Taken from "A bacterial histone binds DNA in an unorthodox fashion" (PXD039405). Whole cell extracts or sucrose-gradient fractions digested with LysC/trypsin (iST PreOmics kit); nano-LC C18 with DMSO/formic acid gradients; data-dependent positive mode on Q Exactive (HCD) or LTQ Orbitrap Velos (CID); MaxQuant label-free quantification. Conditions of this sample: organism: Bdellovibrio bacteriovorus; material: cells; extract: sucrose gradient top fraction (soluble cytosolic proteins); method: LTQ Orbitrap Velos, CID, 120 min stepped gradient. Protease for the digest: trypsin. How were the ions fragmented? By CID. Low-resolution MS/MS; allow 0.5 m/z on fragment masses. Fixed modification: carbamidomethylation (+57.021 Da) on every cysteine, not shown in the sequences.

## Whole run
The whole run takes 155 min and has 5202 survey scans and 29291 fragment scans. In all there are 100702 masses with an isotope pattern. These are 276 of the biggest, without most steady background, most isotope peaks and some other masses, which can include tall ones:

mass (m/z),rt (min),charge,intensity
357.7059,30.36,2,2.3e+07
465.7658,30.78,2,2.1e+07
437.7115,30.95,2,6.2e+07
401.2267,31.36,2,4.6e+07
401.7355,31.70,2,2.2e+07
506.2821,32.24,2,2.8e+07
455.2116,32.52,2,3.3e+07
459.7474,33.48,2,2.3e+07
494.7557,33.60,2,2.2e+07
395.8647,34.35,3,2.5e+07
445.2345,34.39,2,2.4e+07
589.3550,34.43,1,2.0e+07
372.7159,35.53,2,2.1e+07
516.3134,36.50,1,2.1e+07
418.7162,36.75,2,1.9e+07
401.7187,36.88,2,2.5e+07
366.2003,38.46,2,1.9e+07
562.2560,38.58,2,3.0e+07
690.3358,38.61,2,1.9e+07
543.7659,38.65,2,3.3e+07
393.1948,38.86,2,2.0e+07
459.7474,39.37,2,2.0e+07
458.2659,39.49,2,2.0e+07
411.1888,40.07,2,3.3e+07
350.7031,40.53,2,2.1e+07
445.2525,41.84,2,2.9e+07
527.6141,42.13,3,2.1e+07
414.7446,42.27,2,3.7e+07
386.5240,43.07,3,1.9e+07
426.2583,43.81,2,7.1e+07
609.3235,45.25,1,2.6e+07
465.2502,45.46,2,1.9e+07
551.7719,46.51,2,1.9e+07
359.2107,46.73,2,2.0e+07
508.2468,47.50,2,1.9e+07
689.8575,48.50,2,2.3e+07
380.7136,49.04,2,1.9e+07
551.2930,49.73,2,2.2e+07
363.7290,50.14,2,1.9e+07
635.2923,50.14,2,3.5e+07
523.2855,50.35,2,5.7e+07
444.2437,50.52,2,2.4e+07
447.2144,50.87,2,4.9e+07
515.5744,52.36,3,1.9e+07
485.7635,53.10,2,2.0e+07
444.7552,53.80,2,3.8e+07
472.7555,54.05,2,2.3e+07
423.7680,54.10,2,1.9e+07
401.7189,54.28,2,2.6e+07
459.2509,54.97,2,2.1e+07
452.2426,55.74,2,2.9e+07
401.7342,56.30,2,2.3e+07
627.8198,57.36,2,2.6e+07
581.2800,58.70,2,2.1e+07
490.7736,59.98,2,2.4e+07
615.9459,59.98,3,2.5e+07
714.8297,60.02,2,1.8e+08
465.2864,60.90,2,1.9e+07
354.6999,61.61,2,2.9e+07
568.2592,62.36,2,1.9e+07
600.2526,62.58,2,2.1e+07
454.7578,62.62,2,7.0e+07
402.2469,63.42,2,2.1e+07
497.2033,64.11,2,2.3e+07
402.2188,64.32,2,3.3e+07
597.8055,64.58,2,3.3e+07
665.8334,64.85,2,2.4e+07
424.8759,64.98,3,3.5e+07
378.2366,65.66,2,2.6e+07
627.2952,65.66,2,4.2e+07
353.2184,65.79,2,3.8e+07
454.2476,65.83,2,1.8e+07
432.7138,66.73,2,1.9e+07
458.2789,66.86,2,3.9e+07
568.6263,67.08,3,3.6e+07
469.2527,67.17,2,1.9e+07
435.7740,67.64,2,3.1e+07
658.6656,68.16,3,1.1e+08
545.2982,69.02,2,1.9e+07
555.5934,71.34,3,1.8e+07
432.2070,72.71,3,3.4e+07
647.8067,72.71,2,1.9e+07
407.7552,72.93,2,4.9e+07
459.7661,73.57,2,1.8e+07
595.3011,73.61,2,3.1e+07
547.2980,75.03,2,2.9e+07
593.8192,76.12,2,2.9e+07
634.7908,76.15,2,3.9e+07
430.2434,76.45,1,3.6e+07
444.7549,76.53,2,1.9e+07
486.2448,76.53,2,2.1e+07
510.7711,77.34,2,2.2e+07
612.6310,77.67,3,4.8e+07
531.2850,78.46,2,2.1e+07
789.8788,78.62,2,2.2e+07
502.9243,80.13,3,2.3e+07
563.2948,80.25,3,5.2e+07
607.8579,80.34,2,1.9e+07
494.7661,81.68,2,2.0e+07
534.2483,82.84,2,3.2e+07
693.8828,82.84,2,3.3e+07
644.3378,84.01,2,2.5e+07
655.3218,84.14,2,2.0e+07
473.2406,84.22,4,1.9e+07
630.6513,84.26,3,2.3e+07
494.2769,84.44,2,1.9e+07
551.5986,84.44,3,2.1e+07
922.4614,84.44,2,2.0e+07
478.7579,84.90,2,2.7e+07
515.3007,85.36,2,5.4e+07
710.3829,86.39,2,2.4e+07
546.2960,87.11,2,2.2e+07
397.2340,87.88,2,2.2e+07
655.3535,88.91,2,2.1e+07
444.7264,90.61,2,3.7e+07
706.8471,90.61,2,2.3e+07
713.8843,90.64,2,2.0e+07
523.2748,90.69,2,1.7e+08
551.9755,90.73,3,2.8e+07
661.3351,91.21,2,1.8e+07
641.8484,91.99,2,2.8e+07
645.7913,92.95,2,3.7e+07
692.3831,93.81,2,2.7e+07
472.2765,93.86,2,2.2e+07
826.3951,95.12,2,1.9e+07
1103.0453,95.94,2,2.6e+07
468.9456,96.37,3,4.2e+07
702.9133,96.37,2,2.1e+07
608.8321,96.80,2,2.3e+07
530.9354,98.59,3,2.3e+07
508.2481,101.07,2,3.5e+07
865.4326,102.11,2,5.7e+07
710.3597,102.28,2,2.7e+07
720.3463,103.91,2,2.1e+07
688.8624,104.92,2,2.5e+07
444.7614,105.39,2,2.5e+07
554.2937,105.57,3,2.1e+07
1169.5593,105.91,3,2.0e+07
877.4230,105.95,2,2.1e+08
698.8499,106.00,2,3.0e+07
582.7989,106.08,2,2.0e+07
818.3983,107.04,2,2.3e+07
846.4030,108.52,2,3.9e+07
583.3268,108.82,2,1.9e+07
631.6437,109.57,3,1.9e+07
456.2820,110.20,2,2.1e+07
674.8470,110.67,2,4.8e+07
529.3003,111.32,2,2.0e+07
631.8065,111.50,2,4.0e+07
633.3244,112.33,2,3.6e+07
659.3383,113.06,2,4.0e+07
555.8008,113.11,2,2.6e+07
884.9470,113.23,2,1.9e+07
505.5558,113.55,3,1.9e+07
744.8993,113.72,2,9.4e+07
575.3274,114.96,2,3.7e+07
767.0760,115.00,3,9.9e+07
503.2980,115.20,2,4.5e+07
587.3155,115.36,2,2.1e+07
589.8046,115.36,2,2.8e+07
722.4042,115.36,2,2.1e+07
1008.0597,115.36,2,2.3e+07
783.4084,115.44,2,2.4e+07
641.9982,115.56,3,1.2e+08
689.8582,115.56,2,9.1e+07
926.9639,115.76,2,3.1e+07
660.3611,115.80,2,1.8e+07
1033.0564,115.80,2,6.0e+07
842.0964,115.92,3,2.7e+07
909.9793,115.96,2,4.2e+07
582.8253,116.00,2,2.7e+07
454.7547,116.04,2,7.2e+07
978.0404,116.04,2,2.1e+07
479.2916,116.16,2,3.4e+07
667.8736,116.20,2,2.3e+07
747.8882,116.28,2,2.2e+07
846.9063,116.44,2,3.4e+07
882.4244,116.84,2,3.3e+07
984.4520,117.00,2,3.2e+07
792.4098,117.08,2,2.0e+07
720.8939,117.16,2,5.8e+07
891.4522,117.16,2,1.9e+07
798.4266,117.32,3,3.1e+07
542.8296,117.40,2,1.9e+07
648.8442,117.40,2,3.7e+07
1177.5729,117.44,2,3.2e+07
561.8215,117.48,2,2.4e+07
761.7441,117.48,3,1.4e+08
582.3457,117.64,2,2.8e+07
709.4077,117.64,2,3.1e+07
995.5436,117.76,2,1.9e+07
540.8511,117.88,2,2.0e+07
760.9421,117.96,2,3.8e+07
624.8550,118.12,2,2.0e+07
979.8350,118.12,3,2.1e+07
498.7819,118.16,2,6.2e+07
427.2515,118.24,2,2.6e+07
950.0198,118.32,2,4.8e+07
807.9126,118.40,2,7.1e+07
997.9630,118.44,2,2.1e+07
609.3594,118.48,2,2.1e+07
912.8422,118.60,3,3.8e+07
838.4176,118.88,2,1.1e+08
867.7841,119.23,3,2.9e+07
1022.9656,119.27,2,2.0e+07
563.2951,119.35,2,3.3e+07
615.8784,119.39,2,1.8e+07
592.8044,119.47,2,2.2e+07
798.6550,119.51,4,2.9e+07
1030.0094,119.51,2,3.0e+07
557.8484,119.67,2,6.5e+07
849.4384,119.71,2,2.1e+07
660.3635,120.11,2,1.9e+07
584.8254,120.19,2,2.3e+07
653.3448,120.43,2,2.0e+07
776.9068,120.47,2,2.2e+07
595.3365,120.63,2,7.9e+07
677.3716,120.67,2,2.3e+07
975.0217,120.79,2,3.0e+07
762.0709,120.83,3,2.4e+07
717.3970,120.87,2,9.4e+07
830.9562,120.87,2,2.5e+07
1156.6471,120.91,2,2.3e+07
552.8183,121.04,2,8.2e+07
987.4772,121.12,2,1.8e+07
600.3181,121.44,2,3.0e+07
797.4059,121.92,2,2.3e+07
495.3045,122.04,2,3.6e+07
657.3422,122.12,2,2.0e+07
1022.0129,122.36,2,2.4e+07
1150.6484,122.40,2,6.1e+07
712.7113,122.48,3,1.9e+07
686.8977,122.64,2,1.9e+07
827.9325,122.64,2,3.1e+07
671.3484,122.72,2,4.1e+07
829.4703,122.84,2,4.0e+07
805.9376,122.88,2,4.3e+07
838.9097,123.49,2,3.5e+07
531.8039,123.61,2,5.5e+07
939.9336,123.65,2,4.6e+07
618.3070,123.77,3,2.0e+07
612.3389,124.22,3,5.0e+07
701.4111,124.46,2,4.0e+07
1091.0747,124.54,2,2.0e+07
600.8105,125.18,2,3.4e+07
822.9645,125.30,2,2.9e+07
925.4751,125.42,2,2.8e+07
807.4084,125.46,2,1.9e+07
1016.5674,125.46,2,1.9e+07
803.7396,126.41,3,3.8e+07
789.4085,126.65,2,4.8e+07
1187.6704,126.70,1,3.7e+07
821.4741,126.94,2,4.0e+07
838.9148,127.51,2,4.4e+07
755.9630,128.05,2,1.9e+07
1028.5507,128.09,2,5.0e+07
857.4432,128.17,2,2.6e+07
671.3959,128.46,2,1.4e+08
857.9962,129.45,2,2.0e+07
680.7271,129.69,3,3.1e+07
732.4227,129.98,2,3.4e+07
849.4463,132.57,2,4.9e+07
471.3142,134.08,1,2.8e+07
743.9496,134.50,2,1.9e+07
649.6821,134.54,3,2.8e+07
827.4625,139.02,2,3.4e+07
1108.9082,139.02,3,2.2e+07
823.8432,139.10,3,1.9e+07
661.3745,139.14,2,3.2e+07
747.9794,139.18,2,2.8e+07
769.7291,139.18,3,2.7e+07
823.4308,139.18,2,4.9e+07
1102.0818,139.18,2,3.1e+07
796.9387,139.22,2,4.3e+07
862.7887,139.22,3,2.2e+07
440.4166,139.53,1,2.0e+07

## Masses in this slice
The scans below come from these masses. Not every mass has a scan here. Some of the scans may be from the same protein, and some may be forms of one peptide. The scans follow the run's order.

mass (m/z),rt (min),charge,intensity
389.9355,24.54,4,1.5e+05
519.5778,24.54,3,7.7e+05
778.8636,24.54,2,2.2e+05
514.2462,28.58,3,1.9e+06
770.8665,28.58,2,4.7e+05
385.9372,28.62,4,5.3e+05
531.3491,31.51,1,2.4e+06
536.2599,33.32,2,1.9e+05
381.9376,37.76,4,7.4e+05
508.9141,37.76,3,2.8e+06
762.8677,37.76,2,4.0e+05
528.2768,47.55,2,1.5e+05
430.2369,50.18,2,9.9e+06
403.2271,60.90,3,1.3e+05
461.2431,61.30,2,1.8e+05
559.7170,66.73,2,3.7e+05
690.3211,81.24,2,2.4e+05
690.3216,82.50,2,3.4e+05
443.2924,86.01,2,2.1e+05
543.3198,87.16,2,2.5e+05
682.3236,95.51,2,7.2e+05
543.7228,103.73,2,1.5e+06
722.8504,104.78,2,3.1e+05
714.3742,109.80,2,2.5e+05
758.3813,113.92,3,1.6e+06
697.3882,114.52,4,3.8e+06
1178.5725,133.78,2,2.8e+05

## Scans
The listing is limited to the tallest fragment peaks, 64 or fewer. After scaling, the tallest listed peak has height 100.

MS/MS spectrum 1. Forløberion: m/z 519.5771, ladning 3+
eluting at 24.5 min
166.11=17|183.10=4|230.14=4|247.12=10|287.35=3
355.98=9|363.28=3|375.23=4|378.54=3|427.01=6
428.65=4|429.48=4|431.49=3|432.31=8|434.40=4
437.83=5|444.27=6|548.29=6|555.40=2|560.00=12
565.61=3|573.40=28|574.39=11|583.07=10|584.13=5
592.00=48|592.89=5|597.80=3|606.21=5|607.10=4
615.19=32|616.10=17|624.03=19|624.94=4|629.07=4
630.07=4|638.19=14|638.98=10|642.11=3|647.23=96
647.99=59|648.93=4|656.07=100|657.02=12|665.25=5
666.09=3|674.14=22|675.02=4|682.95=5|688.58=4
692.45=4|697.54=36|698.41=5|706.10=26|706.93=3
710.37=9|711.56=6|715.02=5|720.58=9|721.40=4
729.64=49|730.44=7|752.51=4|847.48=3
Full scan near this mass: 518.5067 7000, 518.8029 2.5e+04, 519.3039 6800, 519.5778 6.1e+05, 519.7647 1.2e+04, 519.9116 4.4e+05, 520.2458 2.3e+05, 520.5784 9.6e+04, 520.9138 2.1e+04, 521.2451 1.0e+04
Top candidate: VM[+15.9949]QSM[+15.9949]THHPLTDK, confident, 99%
Source protein: Probable transaldolase (tal, Q6MRM6)
Matched peaks:
y3 363.28
y5 573.40
y9^2+ 548.29
y10^2+ 592.00
y11^2+ 656.07
y12^2+ 729.64
b2 247.12
b3 375.23
b10^2+ 597.80
b12^2+ 706.10
y5-H2O 555.40
y12-H2O^2+ 720.58
b4-H2O 444.27
y6^2+ or b6^2+ 355.98
y6 or b6 710.37
y5 isotope 574.39

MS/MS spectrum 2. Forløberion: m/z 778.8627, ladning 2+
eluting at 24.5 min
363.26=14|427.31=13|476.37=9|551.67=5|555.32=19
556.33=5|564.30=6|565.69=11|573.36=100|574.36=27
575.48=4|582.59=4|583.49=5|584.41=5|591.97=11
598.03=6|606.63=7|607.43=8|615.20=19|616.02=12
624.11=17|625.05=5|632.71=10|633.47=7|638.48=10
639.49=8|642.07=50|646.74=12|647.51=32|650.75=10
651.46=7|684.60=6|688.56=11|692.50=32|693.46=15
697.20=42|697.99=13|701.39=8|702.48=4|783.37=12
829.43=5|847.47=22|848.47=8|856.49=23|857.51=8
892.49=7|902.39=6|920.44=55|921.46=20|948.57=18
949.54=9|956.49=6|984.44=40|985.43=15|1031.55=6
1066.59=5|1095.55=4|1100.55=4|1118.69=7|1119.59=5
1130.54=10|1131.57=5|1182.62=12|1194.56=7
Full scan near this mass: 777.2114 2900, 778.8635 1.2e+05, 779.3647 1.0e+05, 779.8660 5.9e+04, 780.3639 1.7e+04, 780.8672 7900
Same neutral mass as scan 1, at another charge and at about the same time. Recurring here: that scan's y3, y5 and y10^2+.
Top candidate: VM[+15.9949]QSM[+15.9949]THHPLTDK, confident, 99%
Source protein: Probable transaldolase (tal, Q6MRM6)
Matched peaks:
y3 363.26
y4 476.37
y5 573.36
y7 847.47
y8 948.57
y9 1095.55
y10 1182.62
y10^2+ 591.97
b8 984.44
b10 1194.56
y5-H2O 555.32
a8 956.49
y5 isotope 574.36
y7 isotope 848.47
y8 isotope 949.54
b8 isotope 985.43

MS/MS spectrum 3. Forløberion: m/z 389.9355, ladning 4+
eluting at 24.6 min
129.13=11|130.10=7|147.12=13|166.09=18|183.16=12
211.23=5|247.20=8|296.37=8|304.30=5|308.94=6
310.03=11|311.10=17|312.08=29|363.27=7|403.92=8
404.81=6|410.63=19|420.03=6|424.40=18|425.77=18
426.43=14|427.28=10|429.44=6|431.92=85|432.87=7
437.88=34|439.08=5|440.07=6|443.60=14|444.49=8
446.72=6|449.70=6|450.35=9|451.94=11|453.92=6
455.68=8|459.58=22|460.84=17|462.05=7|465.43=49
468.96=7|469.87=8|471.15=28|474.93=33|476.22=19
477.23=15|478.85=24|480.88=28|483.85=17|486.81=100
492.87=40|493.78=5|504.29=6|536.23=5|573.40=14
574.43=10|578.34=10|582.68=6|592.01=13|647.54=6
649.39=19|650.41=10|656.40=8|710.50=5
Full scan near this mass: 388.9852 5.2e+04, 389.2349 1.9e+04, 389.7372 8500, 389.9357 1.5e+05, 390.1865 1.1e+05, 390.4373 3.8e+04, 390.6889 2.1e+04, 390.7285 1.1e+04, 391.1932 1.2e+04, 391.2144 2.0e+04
The same neutral mass as scan 2, at another charge and at about the same time. The peaks in common include that scan's y3, y4, y5 and y10^2+.
Top candidate: VM[+15.9949]QSM[+15.9949]THHPLTDK, confident, 99%
Source protein: Probable transaldolase (tal, Q6MRM6)
Matched peaks:
y1 147.12
y3 363.27
y4 476.22
y5 573.40
y8^2+ 474.93
y10^2+ 592.01
y11^3+ 437.88
y12^3+ 486.81
b2 247.20
b8^2+ 492.87
y1-H2O 129.13
b8-H2O^2+ 483.85
y7^2+ or b7^2+ 424.40

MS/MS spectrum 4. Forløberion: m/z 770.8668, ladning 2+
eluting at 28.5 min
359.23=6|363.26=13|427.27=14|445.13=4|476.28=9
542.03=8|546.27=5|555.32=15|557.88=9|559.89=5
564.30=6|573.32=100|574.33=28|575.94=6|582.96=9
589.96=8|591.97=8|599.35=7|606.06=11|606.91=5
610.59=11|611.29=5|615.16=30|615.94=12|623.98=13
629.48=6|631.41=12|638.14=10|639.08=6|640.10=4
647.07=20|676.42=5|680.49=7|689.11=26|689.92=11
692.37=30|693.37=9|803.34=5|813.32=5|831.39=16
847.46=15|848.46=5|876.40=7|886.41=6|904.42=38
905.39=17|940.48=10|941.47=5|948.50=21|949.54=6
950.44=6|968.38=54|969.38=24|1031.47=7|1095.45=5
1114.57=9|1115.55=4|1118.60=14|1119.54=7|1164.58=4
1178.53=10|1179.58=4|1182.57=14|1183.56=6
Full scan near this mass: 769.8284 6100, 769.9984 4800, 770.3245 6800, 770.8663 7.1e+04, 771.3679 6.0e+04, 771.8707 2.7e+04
Against scan 1, this peptide measures about 15.99 Da lighter. Recurring here: that scan's y3, y5 and y10^2+. Shifted by that mass, divided by the ion's charge: that scan's b3 to 359.23, b10^2+ to 589.96.
Top candidate: VMQSM[+15.9949]THHPLTDK, confident, 99%
Source protein: Probable transaldolase (tal, Q6MRM6)
Matched peaks:
y3 363.26
y4 476.28
y5 573.32
y7 847.46
y8 948.50
y9 1095.45
y10 1182.57
y10^2+ 591.97
b3 359.23
b7 831.39
b8 968.38
b10 1178.53
b10^2+ 589.96
y5-H2O 555.32
y6-H2O 692.37
y10-H2O 1164.58
y10-H2O^2+ 582.96
b6-H2O 676.42
b7-H2O 813.32
a7 803.34
y5 isotope 574.33
y7 isotope 848.46
y8 isotope 949.54
b8 isotope 969.38
b10 isotope 1179.58
y10 isotope 1183.56

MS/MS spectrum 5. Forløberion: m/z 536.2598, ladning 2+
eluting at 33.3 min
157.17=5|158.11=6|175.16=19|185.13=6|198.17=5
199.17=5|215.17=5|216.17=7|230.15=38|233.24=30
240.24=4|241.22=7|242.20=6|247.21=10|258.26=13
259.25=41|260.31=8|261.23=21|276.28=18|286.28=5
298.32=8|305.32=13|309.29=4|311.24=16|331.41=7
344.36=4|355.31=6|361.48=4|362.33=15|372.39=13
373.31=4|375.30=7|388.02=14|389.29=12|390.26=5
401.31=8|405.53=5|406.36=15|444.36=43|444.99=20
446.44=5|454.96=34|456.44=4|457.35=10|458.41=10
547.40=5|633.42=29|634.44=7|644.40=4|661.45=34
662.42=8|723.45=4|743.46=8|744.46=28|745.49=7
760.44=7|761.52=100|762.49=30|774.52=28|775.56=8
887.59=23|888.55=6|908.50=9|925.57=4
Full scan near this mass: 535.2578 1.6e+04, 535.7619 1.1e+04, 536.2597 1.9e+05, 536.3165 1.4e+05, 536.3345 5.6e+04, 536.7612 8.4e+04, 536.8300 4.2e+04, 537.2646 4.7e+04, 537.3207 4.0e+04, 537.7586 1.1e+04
Top candidate: YM[+15.9949]QNSTALK, confident, 99%
Source protein: FecR protein domain-containing protein (Bd1118, Q6MNW2)
Matched peaks:
y3 331.41
y6 633.42
y7 761.52
y8 908.50
y8^2+ 454.96
b2 311.24
b8 925.57
y7-H2O 743.46
y7-NH3 744.46
y7-H2O^2+ 372.39
b6-H2O 723.45
y6 isotope 634.44
y7-NH3 isotope 745.49
y7 isotope 762.49

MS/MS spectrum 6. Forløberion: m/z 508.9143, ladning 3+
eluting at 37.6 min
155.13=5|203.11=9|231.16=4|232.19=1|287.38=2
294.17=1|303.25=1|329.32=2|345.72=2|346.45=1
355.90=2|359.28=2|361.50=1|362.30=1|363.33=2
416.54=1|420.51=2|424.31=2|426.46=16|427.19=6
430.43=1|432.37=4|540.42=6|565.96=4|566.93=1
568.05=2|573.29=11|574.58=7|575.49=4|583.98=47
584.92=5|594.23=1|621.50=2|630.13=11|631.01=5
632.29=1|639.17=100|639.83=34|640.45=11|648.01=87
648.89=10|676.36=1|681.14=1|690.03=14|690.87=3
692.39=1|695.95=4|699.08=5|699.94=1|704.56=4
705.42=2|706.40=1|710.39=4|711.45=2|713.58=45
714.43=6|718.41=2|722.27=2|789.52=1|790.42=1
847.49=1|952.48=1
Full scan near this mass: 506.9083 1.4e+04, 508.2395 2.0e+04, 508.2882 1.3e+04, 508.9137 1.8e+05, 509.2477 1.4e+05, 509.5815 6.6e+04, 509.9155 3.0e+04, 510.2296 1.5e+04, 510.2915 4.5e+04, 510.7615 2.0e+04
Against scan 4, the neutral mass is about 16.00 Da lighter. The peaks in common include that scan's y3 and y5. Shifted by that mass, divided by the ion's charge: scan 4's y10^2+ to 583.98.
Top candidate: VMQSMTHHPLTDK, confident, 99%
Source protein: Probable transaldolase (tal, Q6MRM6)
Matched peaks:
y3 363.33
y5 573.29
y5^2+ 287.38
y6 710.39
y6^2+ 355.90
y9^2+ 540.42
y10^2+ 583.98
y11^2+ 648.01
y12^2+ 713.58
b2 231.16
b12^2+ 690.03
y11-H2O^3+ 426.46
a2 203.11
y6 isotope 711.45

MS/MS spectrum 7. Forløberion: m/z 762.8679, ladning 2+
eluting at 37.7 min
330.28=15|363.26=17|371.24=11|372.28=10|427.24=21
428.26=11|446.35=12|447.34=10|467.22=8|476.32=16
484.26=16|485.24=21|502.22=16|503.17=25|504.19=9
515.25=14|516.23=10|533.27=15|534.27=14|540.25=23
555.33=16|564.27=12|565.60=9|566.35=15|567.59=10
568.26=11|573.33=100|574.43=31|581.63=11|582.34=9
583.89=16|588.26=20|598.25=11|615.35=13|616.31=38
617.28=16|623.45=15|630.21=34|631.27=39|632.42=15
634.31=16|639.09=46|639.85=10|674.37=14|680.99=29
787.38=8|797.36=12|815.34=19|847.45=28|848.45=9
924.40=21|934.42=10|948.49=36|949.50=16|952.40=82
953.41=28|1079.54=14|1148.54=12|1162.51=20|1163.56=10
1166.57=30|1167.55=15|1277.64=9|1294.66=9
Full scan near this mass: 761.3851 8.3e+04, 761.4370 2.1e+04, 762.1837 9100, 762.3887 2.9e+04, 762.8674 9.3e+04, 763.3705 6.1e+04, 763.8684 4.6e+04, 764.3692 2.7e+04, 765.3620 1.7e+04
Same neutral mass as scan 6, in a different charge state and at about the same time. Shared peaks include scan 6's y3, y5, y9^2+ and y10^2+.
Top candidate: VMQSMTHHPLTDK, confident, 99%
Source protein: Probable transaldolase (tal, Q6MRM6)
Matched peaks:
y3 363.26
y4 476.32
y5 573.33
y7 847.45
y8 948.49
y9 1079.54
y9^2+ 540.25
y10 1166.57
y10^2+ 583.89
y11 1294.66
b4 446.35
b7 815.34
b8 952.40
b10 1162.51
y5-H2O 555.33
y10-H2O 1148.54
y11-NH3 1277.64
b7-H2O 797.36
b8-H2O 934.42
a7 787.38
a8 924.40
y5 isotope 574.43
y7 isotope 848.45
y8 isotope 949.50
b8 isotope 953.41
b10 isotope 1163.56
y10 isotope 1167.55

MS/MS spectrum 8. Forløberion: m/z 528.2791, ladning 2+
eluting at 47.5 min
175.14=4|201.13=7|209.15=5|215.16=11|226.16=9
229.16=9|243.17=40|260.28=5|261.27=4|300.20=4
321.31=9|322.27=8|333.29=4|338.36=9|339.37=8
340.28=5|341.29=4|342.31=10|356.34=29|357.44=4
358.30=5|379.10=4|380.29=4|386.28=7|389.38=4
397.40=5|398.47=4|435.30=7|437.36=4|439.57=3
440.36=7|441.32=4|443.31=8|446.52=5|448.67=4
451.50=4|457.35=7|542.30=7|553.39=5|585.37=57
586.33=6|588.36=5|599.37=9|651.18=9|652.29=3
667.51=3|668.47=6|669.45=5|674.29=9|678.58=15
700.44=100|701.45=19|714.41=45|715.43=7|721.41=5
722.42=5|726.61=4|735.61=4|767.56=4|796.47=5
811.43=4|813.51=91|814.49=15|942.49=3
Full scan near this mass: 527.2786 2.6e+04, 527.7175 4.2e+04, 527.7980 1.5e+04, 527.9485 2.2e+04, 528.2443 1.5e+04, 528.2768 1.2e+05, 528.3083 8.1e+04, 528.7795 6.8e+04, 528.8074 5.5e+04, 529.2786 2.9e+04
Top candidate: IEVEAGPANR, confident, 99%
Source protein: Hemolysin (Bd0200, Q6MR94)
Matched peaks:
y1 175.14
y4 457.35
y6 585.37
y7 714.41
y8 813.51
y9 942.49
b2 243.17
b3 342.31
b5 542.30
b6 599.37
b8 767.56
y4-NH3 440.36
y8-NH3 796.47
b2-NH3 226.16
a2 215.16
a4 443.31
y6 isotope 586.33
y7 isotope 715.43
y8 isotope 814.49

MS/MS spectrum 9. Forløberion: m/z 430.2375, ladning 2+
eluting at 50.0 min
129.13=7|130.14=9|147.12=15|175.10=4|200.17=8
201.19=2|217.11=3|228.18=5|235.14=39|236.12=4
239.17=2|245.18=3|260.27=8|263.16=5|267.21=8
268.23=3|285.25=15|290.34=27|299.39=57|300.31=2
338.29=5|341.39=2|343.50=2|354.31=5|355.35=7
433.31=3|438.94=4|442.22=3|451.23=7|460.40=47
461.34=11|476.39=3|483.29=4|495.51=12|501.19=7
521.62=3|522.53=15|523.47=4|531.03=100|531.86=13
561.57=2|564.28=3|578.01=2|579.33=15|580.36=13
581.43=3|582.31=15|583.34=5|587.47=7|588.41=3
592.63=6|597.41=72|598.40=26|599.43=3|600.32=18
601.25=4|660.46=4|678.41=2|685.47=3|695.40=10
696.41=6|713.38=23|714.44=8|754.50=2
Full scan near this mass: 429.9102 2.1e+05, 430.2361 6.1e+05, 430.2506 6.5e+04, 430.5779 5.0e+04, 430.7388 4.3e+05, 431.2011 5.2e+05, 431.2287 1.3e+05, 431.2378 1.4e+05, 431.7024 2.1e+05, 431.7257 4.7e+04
Top candidate: DFHTVIK, leaning, 75%; alternatively another sequence or form, doubtful, 25%
Source protein: Probable transaldolase (tal, Q6MRM6), if the peptide is right
Matched peaks:
y1 147.12
y2 260.27
y4 460.40
y5 597.41
y5^2+ 299.39
b2 263.16
b4 501.19
b5 600.32
b6 713.38
y1-H2O 129.13
y1-NH3 130.14
y5-H2O 579.33
y5-H2O^2+ 290.34
b2-H2O 245.18
b4-H2O 483.29
b5-H2O 582.31
b6-H2O 695.40
a2 235.14
y4 isotope 461.34
b5-H2O isotope 583.34
y5 isotope 598.40
b5 isotope 601.25
b6-H2O isotope 696.41
b6 isotope 714.44

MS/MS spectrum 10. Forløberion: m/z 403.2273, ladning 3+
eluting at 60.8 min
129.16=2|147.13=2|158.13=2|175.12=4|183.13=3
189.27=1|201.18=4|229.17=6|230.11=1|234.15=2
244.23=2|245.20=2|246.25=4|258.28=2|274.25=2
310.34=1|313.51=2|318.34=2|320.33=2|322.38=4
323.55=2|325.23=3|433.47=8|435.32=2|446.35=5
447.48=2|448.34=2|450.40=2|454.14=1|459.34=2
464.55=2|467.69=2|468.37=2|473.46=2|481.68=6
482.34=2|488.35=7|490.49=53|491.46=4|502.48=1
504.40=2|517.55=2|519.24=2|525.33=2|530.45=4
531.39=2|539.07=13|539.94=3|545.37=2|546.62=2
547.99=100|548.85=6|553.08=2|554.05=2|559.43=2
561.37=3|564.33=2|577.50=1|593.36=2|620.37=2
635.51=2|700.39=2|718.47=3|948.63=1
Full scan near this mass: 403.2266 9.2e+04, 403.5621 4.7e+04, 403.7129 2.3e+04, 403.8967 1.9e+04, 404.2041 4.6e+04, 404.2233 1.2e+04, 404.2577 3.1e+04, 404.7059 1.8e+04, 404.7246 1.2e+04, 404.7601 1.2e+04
Top candidate: not identified

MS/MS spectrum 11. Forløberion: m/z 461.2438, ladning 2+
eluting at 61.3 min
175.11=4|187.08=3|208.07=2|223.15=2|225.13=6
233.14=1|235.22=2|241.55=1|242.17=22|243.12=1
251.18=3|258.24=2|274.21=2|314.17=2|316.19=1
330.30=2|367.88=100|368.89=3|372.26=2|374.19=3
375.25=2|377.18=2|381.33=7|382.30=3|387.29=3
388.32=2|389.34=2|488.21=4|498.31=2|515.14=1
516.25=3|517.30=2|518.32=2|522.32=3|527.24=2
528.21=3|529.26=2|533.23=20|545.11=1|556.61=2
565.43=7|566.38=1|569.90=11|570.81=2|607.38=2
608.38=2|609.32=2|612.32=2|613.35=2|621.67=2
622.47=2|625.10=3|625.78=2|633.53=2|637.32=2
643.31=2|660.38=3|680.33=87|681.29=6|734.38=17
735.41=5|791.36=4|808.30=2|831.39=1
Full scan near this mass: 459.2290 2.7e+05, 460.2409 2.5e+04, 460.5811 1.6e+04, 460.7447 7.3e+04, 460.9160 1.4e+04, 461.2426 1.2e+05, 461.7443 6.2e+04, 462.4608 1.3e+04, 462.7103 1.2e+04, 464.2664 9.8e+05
Top candidate: IQFVGSDR, confident, 99%
Source protein: FecR protein domain-containing protein (Bd1118, Q6MNW2)
Matched peaks:
y1 175.11
y3 377.18
y5 533.23
y6 680.33
y7 808.30
b2 242.17
b3 389.34
b4 488.21
y5-NH3 516.25
y7-NH3 791.36
b2-NH3 225.13
b5-NH3 528.21
y6 isotope 681.29

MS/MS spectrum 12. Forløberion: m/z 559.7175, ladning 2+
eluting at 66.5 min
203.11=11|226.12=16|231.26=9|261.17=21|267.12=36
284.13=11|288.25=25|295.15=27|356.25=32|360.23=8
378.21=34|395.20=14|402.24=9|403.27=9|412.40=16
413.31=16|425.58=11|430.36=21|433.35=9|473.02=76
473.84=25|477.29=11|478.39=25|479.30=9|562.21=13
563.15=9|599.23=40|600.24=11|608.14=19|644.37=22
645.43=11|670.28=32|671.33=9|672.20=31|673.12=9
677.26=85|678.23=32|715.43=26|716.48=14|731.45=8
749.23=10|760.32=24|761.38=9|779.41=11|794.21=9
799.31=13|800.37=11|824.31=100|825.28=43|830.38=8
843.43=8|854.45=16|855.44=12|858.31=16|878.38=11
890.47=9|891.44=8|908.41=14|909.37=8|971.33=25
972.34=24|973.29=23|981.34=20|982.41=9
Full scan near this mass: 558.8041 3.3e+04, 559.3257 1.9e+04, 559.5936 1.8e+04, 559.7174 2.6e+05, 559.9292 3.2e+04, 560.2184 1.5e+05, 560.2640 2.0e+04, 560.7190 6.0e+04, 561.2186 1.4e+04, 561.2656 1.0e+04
Top candidate: M[+15.9949]FM[+15.9949]DDWNK, confident, 99%
Source protein: Probable transaldolase (tal, Q6MRM6)
Matched peaks:
y2 261.17
y4 562.21
y5 677.26
y6 824.31
y7 971.33
b2 295.15
b5 672.20
b6 858.31
a2 267.12
b5 isotope 673.12
y5 isotope 678.23
y6 isotope 825.28

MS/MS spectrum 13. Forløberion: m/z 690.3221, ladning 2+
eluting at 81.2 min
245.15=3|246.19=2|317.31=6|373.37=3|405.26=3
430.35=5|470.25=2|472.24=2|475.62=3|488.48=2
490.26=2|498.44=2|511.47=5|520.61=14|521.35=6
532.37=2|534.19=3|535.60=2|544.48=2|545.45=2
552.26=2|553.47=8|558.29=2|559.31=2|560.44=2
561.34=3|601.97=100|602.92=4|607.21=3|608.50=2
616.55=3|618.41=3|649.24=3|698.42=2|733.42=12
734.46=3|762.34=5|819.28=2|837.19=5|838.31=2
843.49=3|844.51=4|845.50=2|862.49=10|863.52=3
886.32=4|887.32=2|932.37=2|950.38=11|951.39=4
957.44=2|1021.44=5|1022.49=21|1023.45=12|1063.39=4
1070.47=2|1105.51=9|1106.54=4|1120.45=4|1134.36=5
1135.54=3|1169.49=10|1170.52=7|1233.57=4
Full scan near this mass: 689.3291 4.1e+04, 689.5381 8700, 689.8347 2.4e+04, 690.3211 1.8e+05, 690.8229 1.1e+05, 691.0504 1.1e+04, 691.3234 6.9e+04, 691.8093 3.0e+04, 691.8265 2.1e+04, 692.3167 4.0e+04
Top candidate: IPM[+15.9949]CEDGMIAVK, confident, 99%
Source protein: Probable transaldolase (tal, Q6MRM6)
Matched peaks:
y2 246.19
y3 317.31
y4 430.35
y5 561.34
y6 618.41
y7 733.42
y8 862.49
y9 1022.49
y10 1169.49
b6 762.34
b7 819.28
b8 950.38
b9 1063.39
b10 1134.36
b11 1233.57
y8-H2O 844.51
b8-H2O 932.37
a4 490.26
y7 isotope 734.46
y8 isotope 863.52
b8 isotope 951.39
y9 isotope 1023.45
b10 isotope 1135.54
y10 isotope 1170.52

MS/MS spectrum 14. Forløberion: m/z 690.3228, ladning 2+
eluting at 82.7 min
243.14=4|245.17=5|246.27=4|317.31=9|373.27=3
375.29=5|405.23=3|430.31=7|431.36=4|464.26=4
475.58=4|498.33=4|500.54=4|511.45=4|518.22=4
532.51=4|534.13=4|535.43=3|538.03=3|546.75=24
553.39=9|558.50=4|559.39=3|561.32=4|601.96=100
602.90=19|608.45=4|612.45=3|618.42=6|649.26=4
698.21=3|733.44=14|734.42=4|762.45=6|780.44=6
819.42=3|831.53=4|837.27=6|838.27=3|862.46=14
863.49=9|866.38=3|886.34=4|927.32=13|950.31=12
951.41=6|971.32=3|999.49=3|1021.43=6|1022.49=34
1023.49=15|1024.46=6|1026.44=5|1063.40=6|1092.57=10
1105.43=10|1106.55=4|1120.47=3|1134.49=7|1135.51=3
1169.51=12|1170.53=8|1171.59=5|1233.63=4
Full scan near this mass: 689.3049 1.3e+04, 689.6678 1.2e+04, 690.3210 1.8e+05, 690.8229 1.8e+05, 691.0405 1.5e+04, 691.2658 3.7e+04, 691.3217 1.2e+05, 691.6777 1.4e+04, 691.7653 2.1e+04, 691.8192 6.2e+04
Same precursor as scan 13. The peaks in common include that scan's y3, y4, y5, y6, y7, y8, y9 and y10.
Top candidate: IPM[+15.9949]CEDGMIAVK, confident, 99%
Source protein: Probable transaldolase (tal, Q6MRM6)
Matched peaks:
y3 317.31
y4 430.31
y5 561.32
y6 618.42
y7 733.44
y8 862.46
y9 1022.49
y10 1169.51
b4 518.22
b7 819.42
b8 950.31
b9 1063.40
b10 1134.49
b11 1233.63
y7 isotope 734.42
y8 isotope 863.49
b8 isotope 951.41
y9 isotope 1023.49
b10 isotope 1135.51
y10 isotope 1170.53

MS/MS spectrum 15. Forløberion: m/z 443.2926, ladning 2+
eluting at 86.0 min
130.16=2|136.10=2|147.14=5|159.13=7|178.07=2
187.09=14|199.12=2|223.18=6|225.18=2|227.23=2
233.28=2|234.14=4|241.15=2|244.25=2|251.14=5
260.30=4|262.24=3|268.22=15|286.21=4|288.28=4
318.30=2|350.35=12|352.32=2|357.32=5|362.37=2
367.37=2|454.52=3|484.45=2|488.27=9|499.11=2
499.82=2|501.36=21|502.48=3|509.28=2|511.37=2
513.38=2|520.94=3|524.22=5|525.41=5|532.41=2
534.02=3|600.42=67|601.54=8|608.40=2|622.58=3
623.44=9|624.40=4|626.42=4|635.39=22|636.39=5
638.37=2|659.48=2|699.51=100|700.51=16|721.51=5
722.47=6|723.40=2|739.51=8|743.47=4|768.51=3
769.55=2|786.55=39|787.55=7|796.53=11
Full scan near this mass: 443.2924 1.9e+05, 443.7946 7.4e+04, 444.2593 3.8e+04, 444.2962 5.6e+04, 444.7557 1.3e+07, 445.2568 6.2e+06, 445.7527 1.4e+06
Top candidate: VSVVQIIK, confident, 99%
Source protein: Outer membrane protein beta-barrel domain-containing protein (Bd0100, Q6MRI0)
Matched peaks:
y1 147.14
y2 260.30
y4 501.36
y5 600.42
y6 699.51
y6^2+ 350.35
y7 786.55
b2 187.09
b3 286.21
b6 626.42
b7 739.51
y1-NH3 130.16
y7-H2O 768.51
b3-H2O 268.22
b6-H2O 608.40
b7-H2O 721.51
b7-NH3 722.47
a2 159.13
y4 isotope 502.48
y5 isotope 601.54
y6 isotope 700.51
b7-NH3 isotope 723.40
y7 isotope 787.55

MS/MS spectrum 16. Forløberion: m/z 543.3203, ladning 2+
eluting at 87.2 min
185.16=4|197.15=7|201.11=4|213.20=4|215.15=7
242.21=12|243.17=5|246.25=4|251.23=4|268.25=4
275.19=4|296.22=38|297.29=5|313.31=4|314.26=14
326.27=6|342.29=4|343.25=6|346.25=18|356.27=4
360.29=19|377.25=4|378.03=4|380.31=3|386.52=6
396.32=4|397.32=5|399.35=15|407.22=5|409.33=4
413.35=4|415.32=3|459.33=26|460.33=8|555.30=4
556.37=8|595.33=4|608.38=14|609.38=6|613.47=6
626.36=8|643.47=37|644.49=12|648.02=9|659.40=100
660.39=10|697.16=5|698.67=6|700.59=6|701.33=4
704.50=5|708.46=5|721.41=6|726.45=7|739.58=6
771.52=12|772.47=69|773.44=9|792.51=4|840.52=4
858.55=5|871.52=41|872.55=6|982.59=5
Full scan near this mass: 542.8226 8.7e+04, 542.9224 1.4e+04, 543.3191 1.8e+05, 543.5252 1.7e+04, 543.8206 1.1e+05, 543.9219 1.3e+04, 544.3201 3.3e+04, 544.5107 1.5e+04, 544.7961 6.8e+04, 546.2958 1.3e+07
Top candidate: LTVIEGINAR, confident, 99%
Source protein: Hemolysin (Bd0200, Q6MR94)
Matched peaks:
y2 246.25
y3 360.29
y6 659.40
y7 772.47
y8 871.52
b2 215.15
b3 314.26
b5 556.37
b6 613.47
b7 726.45
b8 840.52
y3-H2O 342.29
y3-NH3 343.25
b2-H2O 197.15
b3-H2O 296.22
b4-H2O 409.33
b6-H2O 595.33
b7-H2O 708.46
a4 399.35
y6 isotope 660.39
y7 isotope 773.44
y8 isotope 872.55

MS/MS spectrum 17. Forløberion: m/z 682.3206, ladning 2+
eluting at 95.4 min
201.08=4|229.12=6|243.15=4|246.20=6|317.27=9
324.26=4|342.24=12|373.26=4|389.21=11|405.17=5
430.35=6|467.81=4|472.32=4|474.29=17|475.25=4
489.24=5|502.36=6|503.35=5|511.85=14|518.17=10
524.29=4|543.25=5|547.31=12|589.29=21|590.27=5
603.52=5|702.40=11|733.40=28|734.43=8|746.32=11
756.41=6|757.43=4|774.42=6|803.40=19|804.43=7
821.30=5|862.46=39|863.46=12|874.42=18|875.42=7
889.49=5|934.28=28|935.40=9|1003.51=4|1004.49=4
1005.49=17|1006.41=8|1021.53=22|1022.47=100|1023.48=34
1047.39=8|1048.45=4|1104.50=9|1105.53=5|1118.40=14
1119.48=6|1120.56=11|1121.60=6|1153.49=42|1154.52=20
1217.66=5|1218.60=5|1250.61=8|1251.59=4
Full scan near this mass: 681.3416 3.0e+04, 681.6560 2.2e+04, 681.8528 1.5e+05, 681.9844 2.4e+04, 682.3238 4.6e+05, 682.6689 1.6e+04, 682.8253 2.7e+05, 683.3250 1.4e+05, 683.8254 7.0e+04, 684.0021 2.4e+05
Relative to scan 13, the neutral mass is about 16.00 Da lighter. Recurring here: that scan's y2, y3, y4, y7, y8 and y9. Moved by the same mass: scan 13's b6 to 746.32, b7 to 803.40, b8 to 934.28, b9 to 1047.39, b10 to 1118.40.
Top candidate: IPMCEDGMIAVK, fairly confident, 90%
Source protein: Probable transaldolase (tal, Q6MRM6)
Matched peaks:
y2 246.20
y3 317.27
y4 430.35
y7 733.40
y8 862.46
y9 1022.47
y9^2+ 511.85
y10 1153.49
y11 1250.61
b3 342.24
b4 502.36
b6 746.32
b7 803.40
b8 934.28
b9 1047.39
b10 1118.40
b11 1217.66
y2-NH3 229.12
y9-H2O 1004.49
y9-NH3 1005.49
b3-H2O 324.26
a4 474.29
y7 isotope 734.43
b7 isotope 804.43
y8 isotope 863.46
b8 isotope 935.40
y9-NH3 isotope 1006.41
y9 isotope 1023.48
b9 isotope 1048.45
b10 isotope 1119.48
y10 isotope 1154.52
y11 isotope 1251.59

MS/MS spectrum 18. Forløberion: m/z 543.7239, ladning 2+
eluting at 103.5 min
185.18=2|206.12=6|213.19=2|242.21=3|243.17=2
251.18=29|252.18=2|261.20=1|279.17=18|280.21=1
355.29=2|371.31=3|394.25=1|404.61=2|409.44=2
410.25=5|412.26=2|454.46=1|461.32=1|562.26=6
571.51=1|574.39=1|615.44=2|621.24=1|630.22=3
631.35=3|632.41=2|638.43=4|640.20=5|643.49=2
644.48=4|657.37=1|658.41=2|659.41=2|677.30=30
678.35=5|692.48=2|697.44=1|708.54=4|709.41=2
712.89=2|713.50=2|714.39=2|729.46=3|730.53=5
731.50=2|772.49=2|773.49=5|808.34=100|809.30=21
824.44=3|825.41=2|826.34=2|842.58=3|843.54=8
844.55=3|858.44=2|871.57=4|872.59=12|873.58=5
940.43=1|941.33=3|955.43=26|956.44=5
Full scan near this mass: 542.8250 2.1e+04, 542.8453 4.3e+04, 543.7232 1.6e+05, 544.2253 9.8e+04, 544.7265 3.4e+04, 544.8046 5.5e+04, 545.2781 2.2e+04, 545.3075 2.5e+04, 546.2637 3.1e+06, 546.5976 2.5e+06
Relative to scan 12, the neutral mass is about 31.99 Da lighter. The peaks in common include scan 12's y4 and y5. Moved by the same mass: scan 12's b5 to 640.20, b6 to 826.34.
Top candidate: MFMDDWNK, confident, 99%
Source protein: Probable transaldolase (tal, Q6MRM6)
Matched peaks:
y4 562.26
y5 677.30
y6 808.34
y7 955.43
b2 279.17
b3 410.25
b5 640.20
b6 826.34
a2 251.18
y5 isotope 678.35
y6 isotope 809.30
y7 isotope 956.44

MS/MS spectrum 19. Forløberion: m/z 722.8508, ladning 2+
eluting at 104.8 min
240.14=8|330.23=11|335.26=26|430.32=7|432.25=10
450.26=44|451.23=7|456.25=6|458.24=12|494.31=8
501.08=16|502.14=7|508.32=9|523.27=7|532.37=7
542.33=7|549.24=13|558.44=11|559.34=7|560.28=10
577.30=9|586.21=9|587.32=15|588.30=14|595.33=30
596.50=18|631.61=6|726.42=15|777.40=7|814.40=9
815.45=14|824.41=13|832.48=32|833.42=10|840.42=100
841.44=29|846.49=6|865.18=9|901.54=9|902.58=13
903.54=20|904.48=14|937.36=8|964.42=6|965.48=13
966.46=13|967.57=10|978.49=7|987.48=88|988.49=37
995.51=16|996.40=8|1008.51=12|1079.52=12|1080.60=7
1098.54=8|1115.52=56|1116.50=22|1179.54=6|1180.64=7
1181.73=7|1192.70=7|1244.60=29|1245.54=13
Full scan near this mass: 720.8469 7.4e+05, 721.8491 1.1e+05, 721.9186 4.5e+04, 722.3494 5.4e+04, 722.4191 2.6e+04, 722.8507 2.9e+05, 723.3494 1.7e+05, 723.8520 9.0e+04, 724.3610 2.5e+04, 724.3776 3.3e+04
Top candidate: SLEQFNIYDTSK, confident, 99%
Source protein: Adenylate cyclase (cyaK, Q6MJX6)
Matched peaks:
y3 335.26
y4 450.26
y6 726.42
y7 840.42
y8 987.48
y8^2+ 494.31
y9 1115.52
y9^2+ 558.44
y10 1244.60
b3 330.23
b4 458.24
b7 832.48
b8 995.51
y4-H2O 432.25
y5-H2O 595.33
y9-NH3 1098.54
b5-H2O 587.32
b7-H2O 814.40
b7-NH3 815.45
b8-NH3 978.49
a4 430.32
a5 577.30
y4 isotope 451.23
b7 isotope 833.42
y7 isotope 841.44
y8 isotope 988.49
b8 isotope 996.40
y9 isotope 1116.50
y10 isotope 1245.54

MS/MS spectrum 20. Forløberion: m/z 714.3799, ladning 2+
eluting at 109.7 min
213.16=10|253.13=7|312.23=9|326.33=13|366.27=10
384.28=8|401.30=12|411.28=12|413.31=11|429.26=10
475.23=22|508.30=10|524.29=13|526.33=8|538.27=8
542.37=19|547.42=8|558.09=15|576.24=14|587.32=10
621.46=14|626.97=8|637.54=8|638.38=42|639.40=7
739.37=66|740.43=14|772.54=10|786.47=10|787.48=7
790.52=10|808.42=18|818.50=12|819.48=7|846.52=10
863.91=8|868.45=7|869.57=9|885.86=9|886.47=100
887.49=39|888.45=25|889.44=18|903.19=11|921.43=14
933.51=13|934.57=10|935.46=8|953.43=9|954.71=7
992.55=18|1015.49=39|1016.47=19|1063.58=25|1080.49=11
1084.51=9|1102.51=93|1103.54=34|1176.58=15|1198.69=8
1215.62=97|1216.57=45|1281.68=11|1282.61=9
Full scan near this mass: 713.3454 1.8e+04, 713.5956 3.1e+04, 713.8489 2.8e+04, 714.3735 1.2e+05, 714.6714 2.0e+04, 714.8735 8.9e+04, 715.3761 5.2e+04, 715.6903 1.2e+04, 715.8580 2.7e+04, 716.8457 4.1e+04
Top candidate: IVISEFTYNDVK, fairly confident, 90%
Source protein: Adenylate cyclase (cyaK, Q6MJX6)
Matched peaks:
y4 475.23
y5 638.38
y6 739.37
y7 886.47
y8 1015.49
y8^2+ 508.30
y9 1102.51
y10 1215.62
b2 213.16
b3 326.33
b4 413.31
b5 542.37
b7 790.52
b8 953.43
b11 1281.68
y7-H2O 868.45
y9-H2O 1084.51
y10-NH3 1198.69
b5-H2O 524.29
b7-H2O 772.54
y5 isotope 639.40
y6 isotope 740.43
y7 isotope 887.49
y8 isotope 1016.47
y9 isotope 1103.54
y10 isotope 1216.57
b11 isotope 1282.61

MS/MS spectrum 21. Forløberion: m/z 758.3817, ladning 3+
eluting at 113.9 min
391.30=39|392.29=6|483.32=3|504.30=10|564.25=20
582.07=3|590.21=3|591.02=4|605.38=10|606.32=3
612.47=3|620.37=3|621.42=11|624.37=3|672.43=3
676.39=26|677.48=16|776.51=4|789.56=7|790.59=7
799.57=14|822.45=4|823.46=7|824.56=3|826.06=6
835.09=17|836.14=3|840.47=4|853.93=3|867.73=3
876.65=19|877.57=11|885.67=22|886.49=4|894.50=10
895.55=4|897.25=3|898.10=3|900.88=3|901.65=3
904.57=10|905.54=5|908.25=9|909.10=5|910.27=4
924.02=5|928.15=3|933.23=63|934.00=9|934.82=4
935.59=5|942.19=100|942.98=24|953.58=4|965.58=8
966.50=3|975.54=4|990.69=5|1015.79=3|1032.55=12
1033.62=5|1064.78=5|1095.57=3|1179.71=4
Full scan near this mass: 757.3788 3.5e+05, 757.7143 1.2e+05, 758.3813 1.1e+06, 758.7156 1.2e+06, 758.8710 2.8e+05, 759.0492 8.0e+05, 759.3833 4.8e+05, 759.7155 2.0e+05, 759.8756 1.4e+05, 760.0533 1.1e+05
Top candidate: SPM[+15.9949]HIQLAAEM[+15.9949]GADIATIPFK, leaning, 70%; alternatively SPM[+15.9949]HIQIAAEM[+15.9949]GADIATIPFK, doubtful, 25%
Source protein: Probable transaldolase (tal, Q6MRM6)
Matched peaks (first sequence):
y3 391.30
y4 504.30
y5 605.38
y6 676.39
y7 789.56
y8 904.57
y9 975.54
y10 1032.55
y11 1179.71
b7 823.46
b8 894.50
b9 965.58
b9^2+ 483.32
b11^2+ 621.42
b15^2+ 799.57
b16^2+ 835.09
b17^2+ 885.67
b18^2+ 942.19
b19^2+ 990.69
b5-H2O 564.25
b17-H2O^2+ 876.65
b18-H2O^2+ 933.23
y3 isotope 392.29
y5 isotope 606.32
b7 isotope 824.56
b8 isotope 895.55
y8 isotope 905.54
b9 isotope 966.50
y10 isotope 1033.62

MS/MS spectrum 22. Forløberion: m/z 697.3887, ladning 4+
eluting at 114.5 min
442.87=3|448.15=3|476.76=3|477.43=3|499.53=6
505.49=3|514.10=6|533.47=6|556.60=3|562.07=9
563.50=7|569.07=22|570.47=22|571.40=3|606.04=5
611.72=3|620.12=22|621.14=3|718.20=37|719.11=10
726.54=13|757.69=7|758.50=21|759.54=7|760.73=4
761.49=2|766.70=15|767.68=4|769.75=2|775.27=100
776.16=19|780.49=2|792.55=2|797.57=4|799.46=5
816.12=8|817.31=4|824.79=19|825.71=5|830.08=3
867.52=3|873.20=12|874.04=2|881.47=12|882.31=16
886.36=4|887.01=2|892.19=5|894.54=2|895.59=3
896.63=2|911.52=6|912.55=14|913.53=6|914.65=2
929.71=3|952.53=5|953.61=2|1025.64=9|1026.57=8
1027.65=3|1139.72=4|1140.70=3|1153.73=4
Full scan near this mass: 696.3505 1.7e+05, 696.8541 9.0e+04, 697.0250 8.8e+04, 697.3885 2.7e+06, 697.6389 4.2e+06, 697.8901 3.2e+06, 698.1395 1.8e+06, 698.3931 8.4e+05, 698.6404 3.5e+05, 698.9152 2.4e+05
Top candidate: unknown

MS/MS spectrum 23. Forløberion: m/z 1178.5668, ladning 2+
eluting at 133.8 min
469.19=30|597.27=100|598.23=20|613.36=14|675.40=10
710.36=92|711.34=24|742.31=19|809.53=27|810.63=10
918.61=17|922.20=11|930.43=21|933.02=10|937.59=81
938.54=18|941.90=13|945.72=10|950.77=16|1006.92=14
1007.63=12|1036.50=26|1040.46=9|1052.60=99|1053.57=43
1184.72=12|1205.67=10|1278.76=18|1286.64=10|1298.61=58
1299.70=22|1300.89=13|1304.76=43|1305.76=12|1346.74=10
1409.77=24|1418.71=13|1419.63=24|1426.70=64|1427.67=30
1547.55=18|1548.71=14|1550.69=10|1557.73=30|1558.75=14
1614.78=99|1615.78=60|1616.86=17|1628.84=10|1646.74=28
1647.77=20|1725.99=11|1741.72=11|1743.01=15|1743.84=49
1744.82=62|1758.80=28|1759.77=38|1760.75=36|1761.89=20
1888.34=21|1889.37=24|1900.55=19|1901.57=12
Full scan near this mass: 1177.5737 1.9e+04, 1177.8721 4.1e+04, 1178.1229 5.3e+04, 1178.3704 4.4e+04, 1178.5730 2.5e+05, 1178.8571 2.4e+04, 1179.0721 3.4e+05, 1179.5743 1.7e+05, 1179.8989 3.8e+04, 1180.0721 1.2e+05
Top candidate: LDDIGVEGMQM[+15.9949]VDQVIQMYR, fairly confident, 90%
Source protein: Probable transaldolase (tal, Q6MRM6)
Matched peaks:
y3 469.19
y4 597.27
y5 710.36
y6 809.53
y7 937.59
y8 1052.60
y10 1298.61
y11 1426.70
y12 1557.73
y13 1614.78
y14 1743.84
y15^2+ 922.20
y17^2+ 1006.92
b6 613.36
b7 742.31
b9 930.43
b11 1205.67
b12 1304.76
b13 1419.63
b14 1547.55
b15 1646.74
b16 1759.77
b10-H2O 1040.46
b12-H2O 1286.64
b15-H2O 1628.84
y4 isotope 598.23
y5 isotope 711.34
y6 isotope 810.63
y7 isotope 938.54
y8 isotope 1053.57
y10 isotope 1299.70
b12 isotope 1305.76
y11 isotope 1427.67
b14 isotope 1548.71
y12 isotope 1558.75
y13 isotope 1615.78
b15 isotope 1647.77
y14 isotope 1744.82
b16 isotope 1760.75

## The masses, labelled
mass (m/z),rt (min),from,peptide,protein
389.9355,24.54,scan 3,VM[+15.9949]QSM[+15.9949]THHPLTDK,tal
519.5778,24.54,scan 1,VM[+15.9949]QSM[+15.9949]THHPLTDK,tal
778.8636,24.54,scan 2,VM[+15.9949]QSM[+15.9949]THHPLTDK,tal
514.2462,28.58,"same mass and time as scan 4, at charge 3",VMQSM[+15.9949]THHPLTDK,tal
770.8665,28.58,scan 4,VMQSM[+15.9949]THHPLTDK,tal
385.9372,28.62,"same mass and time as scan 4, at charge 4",VMQSM[+15.9949]THHPLTDK,tal
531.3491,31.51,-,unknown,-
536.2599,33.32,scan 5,YM[+15.9949]QNSTALK,FecR protein domain-containing protein (Q6MNW2)
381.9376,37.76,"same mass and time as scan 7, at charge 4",VMQSMTHHPLTDK,tal
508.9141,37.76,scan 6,VMQSMTHHPLTDK,tal
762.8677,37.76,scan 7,VMQSMTHHPLTDK,tal
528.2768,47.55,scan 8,IEVEAGPANR,Hemolysin (Q6MR94)
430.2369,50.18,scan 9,DFHTVIK (uncertain),"tal, if the peptide is right"
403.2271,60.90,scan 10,unknown,-
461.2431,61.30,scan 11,IQFVGSDR,FecR protein domain-containing protein (Q6MNW2)
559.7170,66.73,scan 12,M[+15.9949]FM[+15.9949]DDWNK,tal
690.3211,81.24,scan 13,IPM[+15.9949]CEDGMIAVK,tal
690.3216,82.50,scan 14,IPM[+15.9949]CEDGMIAVK,tal
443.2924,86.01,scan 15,VSVVQIIK,Outer membrane protein beta-barrel domain-containing protein (Q6MRI0)
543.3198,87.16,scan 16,LTVIEGINAR,Hemolysin (Q6MR94)
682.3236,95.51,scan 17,IPMCEDGMIAVK,tal
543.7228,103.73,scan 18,MFMDDWNK,tal
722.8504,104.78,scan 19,SLEQFNIYDTSK,cyaK
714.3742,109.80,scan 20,IVISEFTYNDVK,cyaK
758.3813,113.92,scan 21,SPM[+15.9949]HIQLAAEM[+15.9949]GADIATIPFK (I or L uncertain),tal
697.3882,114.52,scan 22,unknown,-
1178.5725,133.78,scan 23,LDDIGVEGMQM[+15.9949]VDQVIQMYR,tal

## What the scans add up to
- Scans 1, 2, 3, 4, 6, 7, 12, 13, 14, 17, 18, 21 and 23: 5 peptides of Probable transaldolase (tal, Q6MRM6). These scans cover residues 84-95, 133-152, 167-200 and 204-211 of its 215 residues. Scan 9 may belong here too.
- Scans 5 and 11: 2 peptides of FecR protein domain-containing protein (Bd1118, Q6MNW2). These scans cover residues 87-94 and 547-555 of its 603 residues.
- Scans 8 and 16: 2 peptides of Hemolysin (Bd0200, Q6MR94). These scans cover residues 58-67 and 134-143 of its 258 residues.
- Scans 19 and 20: 2 peptides of Adenylate cyclase (cyaK, Q6MJX6). These scans cover residues 376-387 and 767-778 of its 881 residues.